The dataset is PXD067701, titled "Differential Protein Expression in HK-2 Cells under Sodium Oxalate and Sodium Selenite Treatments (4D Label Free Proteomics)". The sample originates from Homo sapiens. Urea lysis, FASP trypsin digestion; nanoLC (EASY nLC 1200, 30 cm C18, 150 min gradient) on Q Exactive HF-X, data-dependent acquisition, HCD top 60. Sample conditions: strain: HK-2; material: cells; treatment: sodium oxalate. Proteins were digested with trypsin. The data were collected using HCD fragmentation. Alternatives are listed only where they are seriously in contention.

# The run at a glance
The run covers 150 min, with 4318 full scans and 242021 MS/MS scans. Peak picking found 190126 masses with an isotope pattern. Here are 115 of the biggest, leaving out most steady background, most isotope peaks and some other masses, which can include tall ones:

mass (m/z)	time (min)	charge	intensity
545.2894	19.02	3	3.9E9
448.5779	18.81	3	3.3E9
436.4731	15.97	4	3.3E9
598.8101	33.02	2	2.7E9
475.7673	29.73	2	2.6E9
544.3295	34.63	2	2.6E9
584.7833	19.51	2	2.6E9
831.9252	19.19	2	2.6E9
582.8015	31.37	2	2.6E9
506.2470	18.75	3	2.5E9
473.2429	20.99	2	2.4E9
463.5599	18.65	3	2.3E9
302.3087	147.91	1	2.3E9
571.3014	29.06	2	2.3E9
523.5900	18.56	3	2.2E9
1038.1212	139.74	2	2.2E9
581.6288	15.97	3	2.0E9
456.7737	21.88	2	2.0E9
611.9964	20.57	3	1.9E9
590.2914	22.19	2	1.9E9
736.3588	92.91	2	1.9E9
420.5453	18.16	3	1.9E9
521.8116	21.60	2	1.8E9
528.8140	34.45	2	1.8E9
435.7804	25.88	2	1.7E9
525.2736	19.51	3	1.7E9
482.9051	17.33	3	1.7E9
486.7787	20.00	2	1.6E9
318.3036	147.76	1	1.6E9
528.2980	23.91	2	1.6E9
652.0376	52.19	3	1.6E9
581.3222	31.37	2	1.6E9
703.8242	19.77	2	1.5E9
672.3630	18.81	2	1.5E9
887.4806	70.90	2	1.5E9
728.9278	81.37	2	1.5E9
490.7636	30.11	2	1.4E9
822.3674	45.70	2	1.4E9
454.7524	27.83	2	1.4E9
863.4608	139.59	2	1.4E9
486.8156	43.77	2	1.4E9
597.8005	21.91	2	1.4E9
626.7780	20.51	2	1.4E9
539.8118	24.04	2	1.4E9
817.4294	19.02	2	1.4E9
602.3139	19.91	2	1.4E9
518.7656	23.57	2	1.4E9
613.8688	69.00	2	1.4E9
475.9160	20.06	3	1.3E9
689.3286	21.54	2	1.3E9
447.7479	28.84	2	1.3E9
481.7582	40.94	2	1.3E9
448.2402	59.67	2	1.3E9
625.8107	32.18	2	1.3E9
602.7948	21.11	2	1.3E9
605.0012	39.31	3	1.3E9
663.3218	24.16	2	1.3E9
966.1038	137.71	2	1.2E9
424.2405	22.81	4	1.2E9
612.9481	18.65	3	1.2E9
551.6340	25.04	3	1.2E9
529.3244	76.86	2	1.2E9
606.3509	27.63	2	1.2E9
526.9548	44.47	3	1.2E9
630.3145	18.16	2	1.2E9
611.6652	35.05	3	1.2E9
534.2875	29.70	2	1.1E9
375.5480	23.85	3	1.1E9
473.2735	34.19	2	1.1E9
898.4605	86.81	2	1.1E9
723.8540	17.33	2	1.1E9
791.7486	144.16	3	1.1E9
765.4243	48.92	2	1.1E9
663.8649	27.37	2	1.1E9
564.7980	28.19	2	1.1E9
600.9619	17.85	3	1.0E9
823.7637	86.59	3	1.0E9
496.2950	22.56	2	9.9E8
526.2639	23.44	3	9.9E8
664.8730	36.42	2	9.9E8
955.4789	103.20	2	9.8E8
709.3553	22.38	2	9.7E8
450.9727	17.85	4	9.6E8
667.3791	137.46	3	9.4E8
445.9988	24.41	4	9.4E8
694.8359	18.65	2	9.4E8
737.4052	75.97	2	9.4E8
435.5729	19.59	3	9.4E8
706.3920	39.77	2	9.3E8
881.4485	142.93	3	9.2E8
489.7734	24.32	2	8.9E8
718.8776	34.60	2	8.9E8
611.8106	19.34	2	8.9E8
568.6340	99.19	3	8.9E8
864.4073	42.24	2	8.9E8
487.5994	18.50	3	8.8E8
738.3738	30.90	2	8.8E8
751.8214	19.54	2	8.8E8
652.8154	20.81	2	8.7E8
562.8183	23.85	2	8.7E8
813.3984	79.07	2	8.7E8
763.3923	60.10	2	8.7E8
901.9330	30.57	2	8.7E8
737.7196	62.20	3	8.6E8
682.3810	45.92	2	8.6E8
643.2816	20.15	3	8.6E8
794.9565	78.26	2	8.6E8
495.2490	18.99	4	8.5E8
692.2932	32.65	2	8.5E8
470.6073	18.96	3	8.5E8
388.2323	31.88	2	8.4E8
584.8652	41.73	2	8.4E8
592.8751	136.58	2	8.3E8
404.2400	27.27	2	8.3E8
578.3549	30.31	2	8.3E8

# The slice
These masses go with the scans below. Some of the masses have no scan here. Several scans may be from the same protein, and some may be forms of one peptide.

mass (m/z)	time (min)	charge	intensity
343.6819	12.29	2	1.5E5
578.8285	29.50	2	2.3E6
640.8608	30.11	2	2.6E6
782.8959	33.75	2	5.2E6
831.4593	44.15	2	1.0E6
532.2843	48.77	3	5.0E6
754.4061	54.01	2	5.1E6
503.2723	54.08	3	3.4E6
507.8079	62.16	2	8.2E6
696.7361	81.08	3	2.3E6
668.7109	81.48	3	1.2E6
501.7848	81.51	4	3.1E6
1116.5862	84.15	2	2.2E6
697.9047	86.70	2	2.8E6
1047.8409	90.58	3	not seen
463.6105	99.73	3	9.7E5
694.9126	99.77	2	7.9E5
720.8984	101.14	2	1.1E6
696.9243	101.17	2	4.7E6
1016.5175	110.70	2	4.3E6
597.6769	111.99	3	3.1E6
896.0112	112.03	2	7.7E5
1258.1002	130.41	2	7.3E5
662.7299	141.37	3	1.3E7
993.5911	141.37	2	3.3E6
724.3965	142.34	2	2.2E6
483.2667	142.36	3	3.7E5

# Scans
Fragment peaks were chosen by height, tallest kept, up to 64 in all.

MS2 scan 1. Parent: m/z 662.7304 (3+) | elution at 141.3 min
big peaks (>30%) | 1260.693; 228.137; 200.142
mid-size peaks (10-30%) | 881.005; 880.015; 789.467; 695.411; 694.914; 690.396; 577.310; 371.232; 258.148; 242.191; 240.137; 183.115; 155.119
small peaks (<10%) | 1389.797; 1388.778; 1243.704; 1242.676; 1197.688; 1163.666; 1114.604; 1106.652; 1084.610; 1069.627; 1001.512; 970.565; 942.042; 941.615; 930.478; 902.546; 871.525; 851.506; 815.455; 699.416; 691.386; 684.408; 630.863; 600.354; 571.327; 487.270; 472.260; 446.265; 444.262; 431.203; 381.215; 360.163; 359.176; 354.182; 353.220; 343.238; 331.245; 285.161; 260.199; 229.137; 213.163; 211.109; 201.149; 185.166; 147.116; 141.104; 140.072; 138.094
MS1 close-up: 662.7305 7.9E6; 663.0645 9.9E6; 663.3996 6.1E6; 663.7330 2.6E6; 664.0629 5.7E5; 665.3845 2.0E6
Annotation: 147.116 = y1 +K | 260.199 = y2 +L | 446.265 = y4 +DA | 577.310 = y5 +M | 690.396 = y6 +I | 789.467 = y7 +V | 902.546 = y8 +L | 1106.652 = y10 +GF | 1163.666 = y11 +G | 1260.693 = y12 +P | 630.863 = y12++ | 1388.778 = y13 +K | 694.914 = y13++ | 851.506 = y16++ +SLL | 880.015 = y17++ +G | 228.137 = b2 +NL | 285.161 = b3 +G | 1084.610 = b11 | 1197.688 = b12 +L | 242.191 = y2-H2O | 1242.676 = y12-H2O | 1243.704 = y12-NH3 | 871.525 = y17-NH3++ | 211.109 = b2-NH3 | 354.182 = b4-H2O | 200.142 = a2 | 185.166 = int. LV-CO | 213.163 = int. LV | 240.137 = int. LGS-H2O | 258.148 = int. LGS | 359.176 = int. PGGF | 360.163 = int. IMD | 371.232 = int. LGSL | 431.203 = int. IMDA | 472.260 = int. PGGFL | 571.327 = int. PGGFLV | 695.411 = y13++ iso1
Match: NLGSLLKPGGFLVIMDALK (99%)

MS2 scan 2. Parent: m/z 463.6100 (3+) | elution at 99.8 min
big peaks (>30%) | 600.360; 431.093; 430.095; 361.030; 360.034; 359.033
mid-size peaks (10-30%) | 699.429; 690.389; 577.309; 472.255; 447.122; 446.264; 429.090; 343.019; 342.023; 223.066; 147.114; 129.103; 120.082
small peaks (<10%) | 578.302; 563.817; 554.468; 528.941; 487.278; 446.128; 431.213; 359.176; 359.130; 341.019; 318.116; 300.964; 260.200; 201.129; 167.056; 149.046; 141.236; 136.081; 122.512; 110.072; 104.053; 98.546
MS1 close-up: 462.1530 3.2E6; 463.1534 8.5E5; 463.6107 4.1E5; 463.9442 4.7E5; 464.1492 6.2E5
Compared with scan 1, this peptide measures about 597.36 Da lighter. The peaks in common include scan 1's y1, y2, y4, y5 and y6.
Annotation: 147.114 = y1 +K | 260.200 = y2 +L | 446.264 = y4 +DA | 577.309 = y5 +M | 690.389 = y6 +I | 487.278 = b5 | 600.360 = b6 +L | 699.429 = b7 +V | 129.103 = y1-H2O | 318.116 = int. MDA | 359.176 = int. PGGF | 104.053 = Imm-M | 120.082 = Imm-F
Match: KPGGFLVIMDALK (99%)

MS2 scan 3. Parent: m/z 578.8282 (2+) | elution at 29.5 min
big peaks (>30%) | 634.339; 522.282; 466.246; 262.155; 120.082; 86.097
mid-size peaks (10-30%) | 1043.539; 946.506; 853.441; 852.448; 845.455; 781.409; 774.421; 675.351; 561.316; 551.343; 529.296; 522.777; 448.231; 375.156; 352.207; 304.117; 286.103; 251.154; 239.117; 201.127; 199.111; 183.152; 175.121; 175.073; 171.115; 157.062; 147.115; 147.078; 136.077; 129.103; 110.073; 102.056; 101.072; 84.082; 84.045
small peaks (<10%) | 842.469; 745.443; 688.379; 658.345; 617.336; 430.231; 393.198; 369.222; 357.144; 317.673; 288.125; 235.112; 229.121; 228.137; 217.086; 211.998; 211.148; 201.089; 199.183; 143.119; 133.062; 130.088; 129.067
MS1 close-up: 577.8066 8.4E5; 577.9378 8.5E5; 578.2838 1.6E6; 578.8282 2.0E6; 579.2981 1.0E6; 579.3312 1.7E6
Annotation: 175.121 = y1 +R | 262.155 = y2 +S | 561.316 = y5 +LAD | 675.351 = y6 +N | 774.421 = y7 +V | 845.455 = y8 +A | 946.506 = y9 +T | 1043.539 = y10 +P | 522.282 = y10++ | 211.148 = b2 +IP | 183.152 = a2 | 86.097 = Imm-L/I
Match: IPTAVNLADSR (99%)

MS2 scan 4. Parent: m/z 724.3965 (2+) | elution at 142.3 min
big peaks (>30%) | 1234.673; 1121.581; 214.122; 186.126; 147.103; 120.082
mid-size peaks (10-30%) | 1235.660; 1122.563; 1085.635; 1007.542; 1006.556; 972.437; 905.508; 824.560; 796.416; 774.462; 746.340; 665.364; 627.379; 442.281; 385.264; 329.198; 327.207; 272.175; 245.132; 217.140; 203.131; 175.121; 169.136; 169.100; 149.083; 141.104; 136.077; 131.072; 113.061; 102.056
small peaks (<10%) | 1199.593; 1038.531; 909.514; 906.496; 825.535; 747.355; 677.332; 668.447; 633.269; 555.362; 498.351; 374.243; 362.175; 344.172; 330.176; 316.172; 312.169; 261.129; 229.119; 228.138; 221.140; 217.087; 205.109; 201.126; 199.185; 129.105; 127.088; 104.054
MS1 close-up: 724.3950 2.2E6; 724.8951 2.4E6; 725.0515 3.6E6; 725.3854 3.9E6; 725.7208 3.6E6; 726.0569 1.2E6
Annotation: 175.121 = y1 +R | 272.175 = y2 +P | 385.264 = y3 +L | 498.351 = y4 +L | 774.462 = y6 +FE | 905.508 = y7 +M | 1006.556 = y8 +T | 1121.581 = y9 +D | 1234.673 = y10 +L | 214.122 = b2 +NV | 327.207 = b3 +L | 186.126 = a2 | 102.056 = Imm-E | 104.054 = Imm-M | 120.082 = Imm-F
Match: NVLDTMFELLPR (99%)

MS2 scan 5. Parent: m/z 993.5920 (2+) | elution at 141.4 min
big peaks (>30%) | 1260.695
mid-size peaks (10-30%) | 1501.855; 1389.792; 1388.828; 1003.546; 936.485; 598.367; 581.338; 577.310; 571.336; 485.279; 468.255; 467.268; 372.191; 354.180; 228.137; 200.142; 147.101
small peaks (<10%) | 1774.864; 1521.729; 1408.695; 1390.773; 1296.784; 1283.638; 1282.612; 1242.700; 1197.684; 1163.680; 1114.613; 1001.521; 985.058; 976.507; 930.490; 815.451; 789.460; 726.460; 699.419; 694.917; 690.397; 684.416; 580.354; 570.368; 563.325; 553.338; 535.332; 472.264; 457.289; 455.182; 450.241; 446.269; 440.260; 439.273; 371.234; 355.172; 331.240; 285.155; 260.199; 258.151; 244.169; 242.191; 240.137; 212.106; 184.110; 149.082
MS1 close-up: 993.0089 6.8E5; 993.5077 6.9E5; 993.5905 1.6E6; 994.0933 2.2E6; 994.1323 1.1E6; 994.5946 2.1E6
Same neutral mass as scan 1, in a different charge state and at about the same time. Recurring here: scan 1's y2, y4, y5, y6, y7, y11, y12 and y13++.
Annotation: 260.199 = y2 +LK | 331.240 = y3 +A | 446.269 = y4 +D | 577.310 = y5 +M | 690.397 = y6 +I | 789.460 = y7 +V | 1163.680 = y11 | 1260.695 = y12 +P | 1388.828 = y13 +K | 694.917 = y13++ | 1501.855 = y14 +L | 228.137 = b2 +NL | 285.155 = b3 +G | 372.191 = b4 +S | 485.279 = b5 +L | 598.367 = b6 +L | 726.460 = b7 +K | 1197.684 = b12 | 1296.784 = b13 +V | 242.191 = y2-H2O | 1242.700 = y12-H2O | 354.180 = b4-H2O | 355.172 = b4-NH3 | 467.268 = b5-H2O | 468.255 = b5-NH3 | 580.354 = b6-H2O | 581.338 = b6-NH3 | 200.142 = a2 | 570.368 = a6 | 985.058 = precursor-NH3++ | 212.106 = int. PGG | 240.137 = int. LGS-H2O | 258.151 = int. LGS | 371.234 = int. LGSL | 457.289 = int. LVIM | 472.264 = int. PGGFL
Match: NLGSLLKPGGFLVIMDALK (99%)

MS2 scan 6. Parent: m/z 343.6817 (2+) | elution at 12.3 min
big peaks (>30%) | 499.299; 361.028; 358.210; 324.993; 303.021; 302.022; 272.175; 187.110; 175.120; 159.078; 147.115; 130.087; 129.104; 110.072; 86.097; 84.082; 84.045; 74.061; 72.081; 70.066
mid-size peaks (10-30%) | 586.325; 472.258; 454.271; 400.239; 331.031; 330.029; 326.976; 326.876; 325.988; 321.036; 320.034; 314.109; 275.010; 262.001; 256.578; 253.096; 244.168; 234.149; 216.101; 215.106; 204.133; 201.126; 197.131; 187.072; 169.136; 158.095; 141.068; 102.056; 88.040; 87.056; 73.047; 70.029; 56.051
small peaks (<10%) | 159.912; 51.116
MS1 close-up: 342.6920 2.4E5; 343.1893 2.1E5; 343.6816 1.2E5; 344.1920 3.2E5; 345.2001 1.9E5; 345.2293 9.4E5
Annotation: 147.115 = y1 +K | 204.133 = y2 +G | 358.210 = y4 +PG | 472.258 = y5 +N | 215.106 = b2 +DV | 129.104 = y1-H2O | 130.087 = y1-NH3 | 88.040 = a1 | 187.110 = a2 | 70.066 = Imm-P | 72.081 = Imm-V | 84.082 = Imm-K-NH3 | 87.056 = Imm-N
Match: DVNPGGK (65%); or another sequence or form (35%)

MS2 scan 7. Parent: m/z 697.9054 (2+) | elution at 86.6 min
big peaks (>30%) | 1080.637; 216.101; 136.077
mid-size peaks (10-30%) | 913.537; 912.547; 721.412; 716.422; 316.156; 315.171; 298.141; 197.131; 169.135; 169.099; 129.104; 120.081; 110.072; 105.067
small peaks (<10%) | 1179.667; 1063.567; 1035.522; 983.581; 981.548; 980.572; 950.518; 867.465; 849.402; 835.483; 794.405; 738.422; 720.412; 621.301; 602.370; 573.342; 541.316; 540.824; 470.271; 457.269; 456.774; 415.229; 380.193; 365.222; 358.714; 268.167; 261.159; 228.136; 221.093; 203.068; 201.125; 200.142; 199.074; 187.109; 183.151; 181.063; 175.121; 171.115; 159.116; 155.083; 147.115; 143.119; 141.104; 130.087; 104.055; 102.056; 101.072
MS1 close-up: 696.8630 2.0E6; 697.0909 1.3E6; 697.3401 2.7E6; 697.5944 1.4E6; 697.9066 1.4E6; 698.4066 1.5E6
Annotation: 175.121 = y1 +R | 716.422 = y6 | 358.714 = y6++ | 912.547 = y8 +PV | 456.774 = y8++ | 983.581 = y9 +A | 1080.637 = y10 +P | 540.824 = y10++ | 216.101 = b2 +SQ | 315.171 = b3 +V | 199.074 = b2-NH3 | 298.141 = b3-NH3 | 141.104 = int. PA-CO | 169.099 = int. PA | 169.135 = int. VP-CO | 197.131 = int. VP | 200.142 = int. QV-CO | 201.125 = int. SL | 228.136 = int. QV | 268.167 = int. VPA | 365.222 = int. VPAP | 101.072 = Imm-Q | 104.055 = Imm-M
Match: SQVPAPVPLMSLR (99%)

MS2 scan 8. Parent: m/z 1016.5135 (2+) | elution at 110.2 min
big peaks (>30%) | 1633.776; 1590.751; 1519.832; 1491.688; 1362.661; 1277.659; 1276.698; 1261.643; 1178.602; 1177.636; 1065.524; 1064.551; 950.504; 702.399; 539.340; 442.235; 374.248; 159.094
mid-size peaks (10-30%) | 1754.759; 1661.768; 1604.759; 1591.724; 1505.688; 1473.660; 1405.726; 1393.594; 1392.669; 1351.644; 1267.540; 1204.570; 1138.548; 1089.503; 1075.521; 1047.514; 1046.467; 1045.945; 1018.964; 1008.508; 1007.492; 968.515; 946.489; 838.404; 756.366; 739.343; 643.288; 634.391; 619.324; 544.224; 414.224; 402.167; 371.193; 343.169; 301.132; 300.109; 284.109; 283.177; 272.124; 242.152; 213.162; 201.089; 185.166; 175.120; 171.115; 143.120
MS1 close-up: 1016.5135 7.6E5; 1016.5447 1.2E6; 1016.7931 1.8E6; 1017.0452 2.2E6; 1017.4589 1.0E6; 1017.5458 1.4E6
Annotation: 175.120 = y1 +R | 619.324 = y5 | 946.489 = y8 +DVI | 1204.570 = y10 +EE | 1362.661 = y12 +TG | 1491.688 = y13 +E | 1590.751 = y14 +V | 171.115 = b2 +AV | 242.152 = b3 +A | 371.193 = b4 +E | 442.235 = b5 +A | 1473.660 = y13-H2O | 143.120 = a2 | 1007.492 = precursor-H2O++ | 272.124 = int. AEA
Match: AVAEAVETGEEDVIMEALR (99%)

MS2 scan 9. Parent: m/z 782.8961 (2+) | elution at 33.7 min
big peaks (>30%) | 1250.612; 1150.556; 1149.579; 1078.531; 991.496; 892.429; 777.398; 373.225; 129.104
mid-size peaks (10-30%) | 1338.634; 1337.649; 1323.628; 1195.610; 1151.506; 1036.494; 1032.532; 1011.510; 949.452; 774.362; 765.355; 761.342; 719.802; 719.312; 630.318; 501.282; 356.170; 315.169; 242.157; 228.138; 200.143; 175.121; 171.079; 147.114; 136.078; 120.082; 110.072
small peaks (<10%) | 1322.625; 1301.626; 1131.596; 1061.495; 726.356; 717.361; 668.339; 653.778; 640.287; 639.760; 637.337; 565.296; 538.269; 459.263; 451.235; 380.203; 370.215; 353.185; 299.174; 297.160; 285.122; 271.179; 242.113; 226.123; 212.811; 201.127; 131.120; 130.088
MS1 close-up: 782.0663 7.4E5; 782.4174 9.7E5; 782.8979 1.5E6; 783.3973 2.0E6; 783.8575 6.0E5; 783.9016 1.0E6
Annotation: 175.121 = y1 +R | 373.225 = y3 +PT | 501.282 = y4 +Q | 630.318 = y5 +E | 777.398 = y6 +F | 892.429 = y7 +D | 991.496 = y8 +V | 1078.531 = y9 +S | 1149.579 = y10 +A | 1250.612 = y11 +T | 1337.649 = y12 +S | 228.138 = b3 +GGI | 315.169 = b4 +S | 1061.495 = y9-NH3 | 717.361 = y13-NH3++ | 297.160 = b4-H2O | 200.143 = a3 | 201.127 = int. IS | 226.123 = int. QP | 120.082 = Imm-F
Match: GGISTASVDFEQPTR (99%)

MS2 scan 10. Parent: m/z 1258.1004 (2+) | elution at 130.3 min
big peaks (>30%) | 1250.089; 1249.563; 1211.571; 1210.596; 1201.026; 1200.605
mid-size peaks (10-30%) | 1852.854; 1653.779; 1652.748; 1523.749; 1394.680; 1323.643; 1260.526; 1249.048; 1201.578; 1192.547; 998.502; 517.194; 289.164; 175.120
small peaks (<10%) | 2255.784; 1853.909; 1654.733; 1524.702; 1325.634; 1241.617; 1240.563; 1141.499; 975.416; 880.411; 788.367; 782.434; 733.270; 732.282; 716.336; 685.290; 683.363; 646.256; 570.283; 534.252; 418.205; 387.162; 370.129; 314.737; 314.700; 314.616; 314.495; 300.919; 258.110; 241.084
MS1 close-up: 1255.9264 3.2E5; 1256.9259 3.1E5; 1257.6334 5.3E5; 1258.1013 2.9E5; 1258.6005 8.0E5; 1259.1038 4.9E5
Annotation: 175.120 = y1 +R | 570.283 = y4 +YMT | 683.363 = y5 +L | 782.434 = y6 +V | 998.502 = y8 +TD | 1210.596 = y10 +PD | 1323.643 = y11 +L | 1394.680 = y12 +A | 1523.749 = y13 +E | 258.110 = b2 +QE | 880.411 = y7-NH3 | 1192.547 = y10-H2O | 241.084 = b2-NH3 | 370.129 = b3-NH3 | 517.194 = b4-NH3 | 732.282 = b6-H2O | 733.270 = b6-NH3 | 975.416 = b8-NH3 | 1249.563 = precursor-NH3++
Match: QEEFESIEEALPDTDVLYMTR (90%)

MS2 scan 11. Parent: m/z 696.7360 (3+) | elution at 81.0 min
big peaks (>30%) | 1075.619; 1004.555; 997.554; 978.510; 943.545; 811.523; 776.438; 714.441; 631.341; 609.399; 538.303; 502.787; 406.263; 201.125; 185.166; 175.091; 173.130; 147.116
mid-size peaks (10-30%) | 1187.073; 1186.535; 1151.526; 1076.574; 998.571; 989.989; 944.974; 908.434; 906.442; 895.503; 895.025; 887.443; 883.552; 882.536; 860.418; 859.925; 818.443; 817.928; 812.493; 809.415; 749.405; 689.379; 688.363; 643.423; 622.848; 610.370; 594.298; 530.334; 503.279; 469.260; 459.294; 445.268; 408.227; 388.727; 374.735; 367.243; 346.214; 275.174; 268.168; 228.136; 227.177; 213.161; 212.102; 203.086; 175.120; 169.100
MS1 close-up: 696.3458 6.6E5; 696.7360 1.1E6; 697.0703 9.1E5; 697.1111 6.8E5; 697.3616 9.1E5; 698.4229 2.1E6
Annotation: 147.116 = y1 +K | 275.174 = y2 +Q | 346.214 = y3 +A | 459.294 = y4 +L | 530.334 = y5 +A | 643.423 = y6 +L | 714.441 = y7 +A | 811.523 = y8 +P | 406.263 = y8++ | 882.536 = y9 +A | 997.554 = y10 +D | 895.025 = y17++ | 943.545 = y18++ +P | 203.086 = b2 +AM | 978.510 = b9 | 175.091 = a2
Match: AMPNTRPPIIDAPALALAQK (99%)

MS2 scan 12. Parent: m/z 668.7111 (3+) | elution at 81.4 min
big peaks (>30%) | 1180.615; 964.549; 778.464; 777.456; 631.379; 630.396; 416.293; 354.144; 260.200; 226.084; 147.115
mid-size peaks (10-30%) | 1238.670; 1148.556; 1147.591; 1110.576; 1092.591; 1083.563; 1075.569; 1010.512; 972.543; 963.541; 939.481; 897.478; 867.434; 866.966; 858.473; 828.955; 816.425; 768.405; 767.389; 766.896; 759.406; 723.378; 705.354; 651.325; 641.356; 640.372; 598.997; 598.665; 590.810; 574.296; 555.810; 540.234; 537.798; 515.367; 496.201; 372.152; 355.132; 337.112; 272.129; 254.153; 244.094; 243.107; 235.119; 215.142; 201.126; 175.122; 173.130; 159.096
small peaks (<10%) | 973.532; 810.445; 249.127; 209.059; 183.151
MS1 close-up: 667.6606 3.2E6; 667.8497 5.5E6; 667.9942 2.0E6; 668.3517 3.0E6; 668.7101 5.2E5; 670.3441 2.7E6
Annotation: 147.115 = y1 +K | 260.200 = y2 +L | 972.543 = y8 | 828.955 = y14++ | 897.478 = y15++ +H | 598.665 = y15+++ | 1092.591 = y9-NH3 | 183.151 = a2 | 598.997 = y15+++ iso1
Match: IPHSIFSLHNLQEIDLK (90%)

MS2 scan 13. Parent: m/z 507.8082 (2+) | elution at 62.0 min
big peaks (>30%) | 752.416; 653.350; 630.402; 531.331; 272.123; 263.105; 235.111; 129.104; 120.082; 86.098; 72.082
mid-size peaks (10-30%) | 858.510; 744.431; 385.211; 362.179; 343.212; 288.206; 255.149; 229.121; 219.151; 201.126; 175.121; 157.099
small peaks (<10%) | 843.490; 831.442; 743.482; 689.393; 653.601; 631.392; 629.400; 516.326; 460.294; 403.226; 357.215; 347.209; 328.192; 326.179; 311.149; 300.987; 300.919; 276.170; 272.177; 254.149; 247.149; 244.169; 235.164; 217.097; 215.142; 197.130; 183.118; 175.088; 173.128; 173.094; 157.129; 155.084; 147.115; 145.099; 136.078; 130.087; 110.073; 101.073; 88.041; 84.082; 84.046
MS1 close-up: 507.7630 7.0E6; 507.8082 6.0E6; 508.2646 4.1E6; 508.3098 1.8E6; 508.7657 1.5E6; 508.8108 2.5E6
Annotation: 175.121 = y1 +R | 276.170 = y2 +T | 347.209 = y3 +A | 460.294 = y4 +L | 531.331 = y5 +A | 630.402 = y6 +V | 743.482 = y7 +L | 858.510 = y8 +D | 157.099 = b2 +GV | 272.123 = b3 +D | 385.211 = b4 +L | 129.104 = a2 | 357.215 = a4 | 328.192 = int. VDL | 72.082 = Imm-V | 86.098 = Imm-L/I | 88.041 = Imm-D
Match: GVDLVALATR (99%)

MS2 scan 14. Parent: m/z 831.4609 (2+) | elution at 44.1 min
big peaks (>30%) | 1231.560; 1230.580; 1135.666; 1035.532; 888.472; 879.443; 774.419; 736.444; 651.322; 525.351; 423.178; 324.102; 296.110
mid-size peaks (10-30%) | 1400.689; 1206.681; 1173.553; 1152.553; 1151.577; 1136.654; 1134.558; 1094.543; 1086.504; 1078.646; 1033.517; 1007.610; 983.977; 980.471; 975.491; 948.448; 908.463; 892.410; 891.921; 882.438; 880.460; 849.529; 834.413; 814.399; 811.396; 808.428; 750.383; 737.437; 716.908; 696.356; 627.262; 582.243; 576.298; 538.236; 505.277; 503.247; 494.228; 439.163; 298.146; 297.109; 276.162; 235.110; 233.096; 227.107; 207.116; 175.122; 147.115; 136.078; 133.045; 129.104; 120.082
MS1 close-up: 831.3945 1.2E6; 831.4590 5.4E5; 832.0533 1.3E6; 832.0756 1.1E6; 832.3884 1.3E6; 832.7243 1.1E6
Annotation: 147.115 = y1 +K | 525.351 = y5 | 736.444 = y7 +PN | 849.529 = y8 +L | 1007.610 = y10 +SA | 1078.646 = y11 +A | 1135.666 = y12 +G | 1206.681 = y13 +A | 716.908 = y15++ +PE | 129.104 = y1-H2O | 908.463 = b11-H2O
Match: SAAPEAGASALPNPPALK (90%)

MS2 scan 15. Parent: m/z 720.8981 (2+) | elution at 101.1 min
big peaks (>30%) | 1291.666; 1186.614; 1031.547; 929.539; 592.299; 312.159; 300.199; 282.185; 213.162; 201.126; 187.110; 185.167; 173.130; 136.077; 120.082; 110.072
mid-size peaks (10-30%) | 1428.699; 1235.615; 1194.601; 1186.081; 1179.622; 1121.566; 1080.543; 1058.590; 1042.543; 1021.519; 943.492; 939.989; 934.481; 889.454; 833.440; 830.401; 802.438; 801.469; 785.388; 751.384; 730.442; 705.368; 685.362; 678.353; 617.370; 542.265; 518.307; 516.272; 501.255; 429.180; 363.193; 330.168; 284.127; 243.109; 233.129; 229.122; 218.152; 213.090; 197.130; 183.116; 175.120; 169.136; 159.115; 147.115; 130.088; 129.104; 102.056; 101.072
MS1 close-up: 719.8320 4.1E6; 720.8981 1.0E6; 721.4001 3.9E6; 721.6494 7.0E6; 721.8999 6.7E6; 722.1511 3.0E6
Annotation: 175.120 = y1 +R | 617.370 = y5 | 730.442 = y6 +I | 801.469 = y7 +A | 929.539 = y8 +Q | 1058.590 = y9 +E | 685.362 = y12++ +PDV | 284.127 = b3 +APD | 101.072 = Imm-Q | 102.056 = Imm-E
Match: APDVEQAIEVLTR (90%)

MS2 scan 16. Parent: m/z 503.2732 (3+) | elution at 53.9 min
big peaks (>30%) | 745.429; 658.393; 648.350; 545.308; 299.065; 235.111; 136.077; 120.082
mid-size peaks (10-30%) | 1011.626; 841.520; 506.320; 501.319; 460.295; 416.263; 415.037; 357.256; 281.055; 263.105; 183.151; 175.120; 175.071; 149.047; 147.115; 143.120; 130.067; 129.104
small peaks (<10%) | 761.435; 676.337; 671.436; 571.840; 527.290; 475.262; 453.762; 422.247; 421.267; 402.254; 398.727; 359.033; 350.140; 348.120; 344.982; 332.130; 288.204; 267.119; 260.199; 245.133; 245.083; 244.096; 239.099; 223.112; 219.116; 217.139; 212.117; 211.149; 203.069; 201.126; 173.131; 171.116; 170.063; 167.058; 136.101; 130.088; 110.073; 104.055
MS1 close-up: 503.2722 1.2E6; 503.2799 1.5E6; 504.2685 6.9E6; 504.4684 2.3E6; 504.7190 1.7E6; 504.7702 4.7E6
Annotation: 147.115 = y1 +K | 260.199 = y2 +L | 357.256 = y3 +P | 841.520 = y7 | 421.267 = y7++ | 1011.626 = y9 +GL | 506.320 = y9++ | 571.840 = y10++ +M | 203.069 = b2 +DS | 129.104 = y1-H2O | 130.088 = y1-NH3 | 348.120 = b3-H2O | 175.071 = a2 | 104.055 = Imm-M | 136.077 = Imm-Y
Match: DSYMGLDQIKPLK (95%)

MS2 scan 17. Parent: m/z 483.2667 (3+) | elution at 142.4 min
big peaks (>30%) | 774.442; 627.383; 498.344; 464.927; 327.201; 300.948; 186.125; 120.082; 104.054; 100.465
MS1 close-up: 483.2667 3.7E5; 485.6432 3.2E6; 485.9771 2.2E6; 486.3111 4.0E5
Annotation: 498.344 = y4 | 627.383 = y5 +E | 774.442 = y6 +F | 327.201 = b3 +NVL | 186.125 = a2 | 104.054 = Imm-M | 120.082 = Imm-F
Match: NVLDTMFELLPR (90%)

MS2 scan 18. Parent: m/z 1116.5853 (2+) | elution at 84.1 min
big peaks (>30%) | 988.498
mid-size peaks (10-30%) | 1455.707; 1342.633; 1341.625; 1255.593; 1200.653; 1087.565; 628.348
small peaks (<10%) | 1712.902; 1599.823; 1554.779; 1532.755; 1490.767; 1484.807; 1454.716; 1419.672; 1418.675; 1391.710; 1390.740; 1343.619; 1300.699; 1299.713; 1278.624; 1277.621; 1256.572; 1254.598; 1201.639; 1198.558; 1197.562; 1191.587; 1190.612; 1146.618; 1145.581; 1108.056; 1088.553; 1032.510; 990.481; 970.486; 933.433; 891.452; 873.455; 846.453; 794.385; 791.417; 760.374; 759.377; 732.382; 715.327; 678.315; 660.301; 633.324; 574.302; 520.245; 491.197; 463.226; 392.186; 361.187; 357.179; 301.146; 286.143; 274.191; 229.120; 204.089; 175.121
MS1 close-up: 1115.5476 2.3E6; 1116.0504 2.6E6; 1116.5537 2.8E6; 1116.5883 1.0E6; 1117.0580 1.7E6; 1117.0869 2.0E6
Annotation: 175.121 = y1 +R | 274.191 = y2 +V | 574.302 = y5 +GQD | 794.385 = y7 +GY | 891.452 = y8 +P | 988.498 = y9 +P | 1087.565 = y10 +V | 1200.653 = y11 +L | 1299.713 = y12 +V | 1484.807 = y14 +GQ | 1599.823 = y15 +D | 1712.902 = y16 +I | 286.143 = b3 +GEV | 357.179 = b4 +A | 520.245 = b5 +Y | 633.324 = b6 +I | 933.433 = b9 +DGQ | 1032.510 = b10 +V | 1145.581 = b11 +L | 970.486 = y9-H2O | 791.417 = y15-H2O++ | 1108.056 = precursor-NH3++
Match: GEVAYIDGQVLVPPGYGQDVR (99%)
Probably mixed in: DLYANTVLSGGTTM(+15.99)YPGIADR (2+), giving 229.120 = b2 | 361.187 = y3 | 392.186 = b3 | 463.226 = b4 | 628.348 = y6 | 678.315 = b6 | 1197.562 = y11 | 1254.598 = y12 | 1341.625 = y13 | 1454.716 = y14

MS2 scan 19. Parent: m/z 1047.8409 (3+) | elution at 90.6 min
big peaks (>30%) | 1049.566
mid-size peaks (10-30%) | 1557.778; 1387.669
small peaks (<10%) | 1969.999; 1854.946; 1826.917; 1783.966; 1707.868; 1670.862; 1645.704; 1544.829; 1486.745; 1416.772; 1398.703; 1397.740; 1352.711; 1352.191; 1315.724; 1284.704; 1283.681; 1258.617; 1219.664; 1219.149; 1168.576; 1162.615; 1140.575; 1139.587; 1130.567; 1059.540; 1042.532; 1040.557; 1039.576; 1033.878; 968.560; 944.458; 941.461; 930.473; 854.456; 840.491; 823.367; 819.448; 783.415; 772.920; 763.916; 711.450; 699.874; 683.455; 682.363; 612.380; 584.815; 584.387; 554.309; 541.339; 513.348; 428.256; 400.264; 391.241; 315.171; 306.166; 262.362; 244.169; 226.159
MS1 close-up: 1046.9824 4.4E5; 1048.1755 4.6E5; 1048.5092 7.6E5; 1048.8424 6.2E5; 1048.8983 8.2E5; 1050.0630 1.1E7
Annotation: 941.461 = y8 | 1645.704 = y14 | 1397.740 = b13 | 306.166 = a2
Match: WFESSGIHVAALVVGEC(+57.02)C(+57.02)PTPSHWSATR (60%); or another sequence or form (40%)

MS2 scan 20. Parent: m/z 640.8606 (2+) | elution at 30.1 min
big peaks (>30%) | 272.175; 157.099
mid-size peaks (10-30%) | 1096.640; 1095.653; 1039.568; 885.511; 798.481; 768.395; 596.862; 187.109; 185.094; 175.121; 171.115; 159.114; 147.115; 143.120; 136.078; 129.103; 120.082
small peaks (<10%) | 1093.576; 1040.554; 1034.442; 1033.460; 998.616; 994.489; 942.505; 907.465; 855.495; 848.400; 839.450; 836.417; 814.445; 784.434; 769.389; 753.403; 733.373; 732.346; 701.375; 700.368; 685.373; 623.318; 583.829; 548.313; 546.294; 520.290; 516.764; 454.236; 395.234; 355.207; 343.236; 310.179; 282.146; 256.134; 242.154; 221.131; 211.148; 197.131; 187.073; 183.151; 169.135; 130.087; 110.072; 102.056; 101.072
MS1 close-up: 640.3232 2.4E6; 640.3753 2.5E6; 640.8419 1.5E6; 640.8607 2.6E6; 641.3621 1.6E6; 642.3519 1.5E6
Annotation: 175.121 = y1 +R | 272.175 = y2 +P | 685.373 = y6 | 784.434 = y7 +V | 942.505 = y9 +SA | 1039.568 = y10 +P | 520.290 = y10++ | 171.115 = b2 +AV | 242.154 = b3 +A | 1093.576 = y11-NH3 | 143.120 = a2 | 256.134 = int. APS
Match: AVAPSAVNLADPR (99%)

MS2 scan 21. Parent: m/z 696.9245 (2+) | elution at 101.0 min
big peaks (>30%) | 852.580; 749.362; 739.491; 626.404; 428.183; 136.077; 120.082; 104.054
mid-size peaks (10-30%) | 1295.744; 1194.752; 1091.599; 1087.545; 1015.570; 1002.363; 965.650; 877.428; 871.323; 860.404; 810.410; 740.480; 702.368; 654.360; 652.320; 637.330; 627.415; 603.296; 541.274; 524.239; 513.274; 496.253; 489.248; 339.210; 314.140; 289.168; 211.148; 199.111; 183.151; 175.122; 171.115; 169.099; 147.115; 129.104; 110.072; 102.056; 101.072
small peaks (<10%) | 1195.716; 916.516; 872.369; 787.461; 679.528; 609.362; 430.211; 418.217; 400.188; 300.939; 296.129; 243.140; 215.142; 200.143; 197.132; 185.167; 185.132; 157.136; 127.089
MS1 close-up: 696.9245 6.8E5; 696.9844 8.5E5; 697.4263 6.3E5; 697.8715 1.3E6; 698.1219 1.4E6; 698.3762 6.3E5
Annotation: 175.122 = y1 +R | 626.404 = y5 | 739.491 = y6 +I | 852.580 = y7 +L | 965.650 = y8 +I | 1194.752 = y10 +DN | 1295.744 = y11 +T | 199.111 = b2 +PT | 314.140 = b3 +D | 428.183 = b4 +N | 541.274 = b5 +I | 654.360 = b6 +L | 609.362 = y5-NH3 | 296.129 = b3-H2O | 524.239 = b5-NH3 | 637.330 = b6-NH3 | 171.115 = a2 | 400.188 = a4 | 513.274 = a5 | 339.210 = int. IPQ | 101.072 = Imm-Q
Match: PTDNILIPQLIR (99%)

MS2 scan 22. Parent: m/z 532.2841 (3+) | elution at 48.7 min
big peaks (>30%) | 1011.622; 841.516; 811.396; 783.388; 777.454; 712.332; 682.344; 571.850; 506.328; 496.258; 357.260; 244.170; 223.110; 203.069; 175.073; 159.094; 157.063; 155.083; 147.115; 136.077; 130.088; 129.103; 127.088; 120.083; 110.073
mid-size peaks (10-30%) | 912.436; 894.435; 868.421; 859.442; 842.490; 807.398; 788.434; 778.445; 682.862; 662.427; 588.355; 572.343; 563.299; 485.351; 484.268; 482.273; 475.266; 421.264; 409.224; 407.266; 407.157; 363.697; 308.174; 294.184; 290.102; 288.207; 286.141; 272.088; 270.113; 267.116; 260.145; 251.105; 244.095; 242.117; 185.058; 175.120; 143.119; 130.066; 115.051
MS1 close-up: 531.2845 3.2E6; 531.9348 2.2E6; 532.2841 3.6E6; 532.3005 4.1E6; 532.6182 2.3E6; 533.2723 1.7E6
Compared with scan 16, the neutral mass is about 87.03 Da heavier. Shared peaks include that scan's y1, y3, y7, y7++, y9, y9++ and y10++. Shifted by that mass: scan 16's b2 to 290.102 (b3 here).
Annotation: 147.115 = y1 +K | 357.260 = y3 +PL | 485.351 = y4 +K | 841.516 = y7 +DQI | 421.264 = y7++ | 1011.622 = y9 +GL | 506.328 = y9++ | 571.850 = y10++ +M | 203.069 = b2 +SD | 290.102 = b3 +S | 129.103 = y1-H2O | 130.088 = y1-NH3 | 185.058 = b2-H2O | 272.088 = b3-H2O | 175.073 = a2 | 286.141 = int. GLD | 136.077 = Imm-Y
Match: SDSYMGLDQIKPLK (90%)

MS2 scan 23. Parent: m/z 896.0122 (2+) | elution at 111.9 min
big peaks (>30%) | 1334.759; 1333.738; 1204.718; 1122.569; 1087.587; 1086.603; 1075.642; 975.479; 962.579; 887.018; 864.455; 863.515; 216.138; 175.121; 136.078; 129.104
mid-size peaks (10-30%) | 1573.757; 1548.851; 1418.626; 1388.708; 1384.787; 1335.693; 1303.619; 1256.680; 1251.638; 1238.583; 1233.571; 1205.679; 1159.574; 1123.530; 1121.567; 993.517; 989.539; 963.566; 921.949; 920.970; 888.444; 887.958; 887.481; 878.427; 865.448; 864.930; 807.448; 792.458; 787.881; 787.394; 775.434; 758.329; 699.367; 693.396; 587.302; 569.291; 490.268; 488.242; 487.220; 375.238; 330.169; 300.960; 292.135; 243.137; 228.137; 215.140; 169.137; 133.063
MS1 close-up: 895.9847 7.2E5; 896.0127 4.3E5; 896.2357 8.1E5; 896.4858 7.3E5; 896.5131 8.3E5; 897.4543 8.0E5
Annotation: 175.121 = y1 +R | 693.396 = y5 | 792.458 = y6 +V | 863.515 = y7 +A | 962.579 = y8 +V | 1075.642 = y9 +L | 1333.738 = y11 +EE | 1548.851 = y13 +SK | 243.137 = b2 +EI | 330.169 = b3 +S | 587.302 = b5 +KE | 775.434 = y6-NH3 | 569.291 = b5-H2O | 215.140 = a2 | 887.481 = precursor-NH3++ | 136.078 = Imm-Y
Match: EISKEELVAVLELYR (99%)

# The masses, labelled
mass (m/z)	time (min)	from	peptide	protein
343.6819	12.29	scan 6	DVNPGGK (uncertain)	SRRM2, if the peptide is right
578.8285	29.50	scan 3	IPTAVNLADSR	SRRM2
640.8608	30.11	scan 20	AVAPSAVNLADPR	SRRM2
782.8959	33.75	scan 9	GGISTASVDFEQPTR	RBM10
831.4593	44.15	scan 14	SAAPEAGASALPNPPALK	CUX1
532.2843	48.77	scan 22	SDSYMGLDQIKPLK	SEC63
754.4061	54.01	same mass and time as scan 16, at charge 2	DSYMGLDQIKPLK	SEC63
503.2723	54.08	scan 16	DSYMGLDQIKPLK	SEC63
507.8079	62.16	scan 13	GVDLVALATR	CAD
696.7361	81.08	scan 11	AMPNTRPPIIDAPALALAQK	CAD
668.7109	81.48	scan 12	IPHSIFSLHNLQEIDLK	LRRC8A
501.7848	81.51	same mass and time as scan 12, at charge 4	IPHSIFSLHNLQEIDLK	LRRC8A
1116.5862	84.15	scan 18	GEVAYIDGQVLVPPGYGQDVR	CAD
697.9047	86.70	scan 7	SQVPAPVPLMSLR	SRRM2
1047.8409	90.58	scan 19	WFESSGIHVAALVVGEC(+57.02)C(+57.02)PTPSHWSATR (uncertain)	CAD, if the peptide is right
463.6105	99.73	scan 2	KPGGFLVIMDALK	NNMT
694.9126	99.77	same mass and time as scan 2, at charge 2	KPGGFLVIMDALK	NNMT
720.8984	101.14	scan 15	APDVEQAIEVLTR	CUX1
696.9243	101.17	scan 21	PTDNILIPQLIR	SEC63
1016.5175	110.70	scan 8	AVAEAVETGEEDVIMEALR	RIC8A
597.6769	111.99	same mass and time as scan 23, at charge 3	EISKEELVAVLELYR	TPCN1
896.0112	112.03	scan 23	EISKEELVAVLELYR	TPCN1
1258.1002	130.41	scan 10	QEEFESIEEALPDTDVLYMTR	CAD
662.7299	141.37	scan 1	NLGSLLKPGGFLVIMDALK	NNMT
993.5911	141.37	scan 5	NLGSLLKPGGFLVIMDALK	NNMT
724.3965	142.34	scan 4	NVLDTMFELLPR	TPCN1
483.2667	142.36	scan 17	NVLDTMFELLPR	TPCN1

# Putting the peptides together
- Scans 1, 2 and 5: 2 peptides of Nicotinamide N-methyltransferase (NNMT, P40261). These scans cover residues 182-200 of its 264 residues.
- Scans 3, 7 and 20: 3 peptides of Serine/arginine repetitive matrix protein 2 (SRRM2, Q9UQ35). These scans cover residues 2209-2221, 2250-2260 and 2276-2288 of its 2752 residues. Scan 6 may belong here too.
- Scans 4, 17 and 23: 2 peptides of Two pore channel protein 1 (TPCN1, Q9ULQ1). These scans cover residues 555-566 and 714-728 of its 816 residues.
- Scans 10, 11, 13 and 18: 4 peptides of Multifunctional protein CAD (CAD, P27708). These scans cover residues 1231-1240, 1502-1521, 1790-1810 and 2126-2146 of its 2225 residues. Scan 19 may belong here too.
- Scans 14 and 15: 2 peptides of Homeobox protein cut-like 1 (CUX1, P39880). These scans cover residues 273-285 and 768-785 of its 1505 residues.
- Scans 16, 21 and 22: 3 peptides of Translocation protein SEC63 homolog (SEC63, Q9UGP8). These scans cover residues 268-279 and 700-713 of its 760 residues.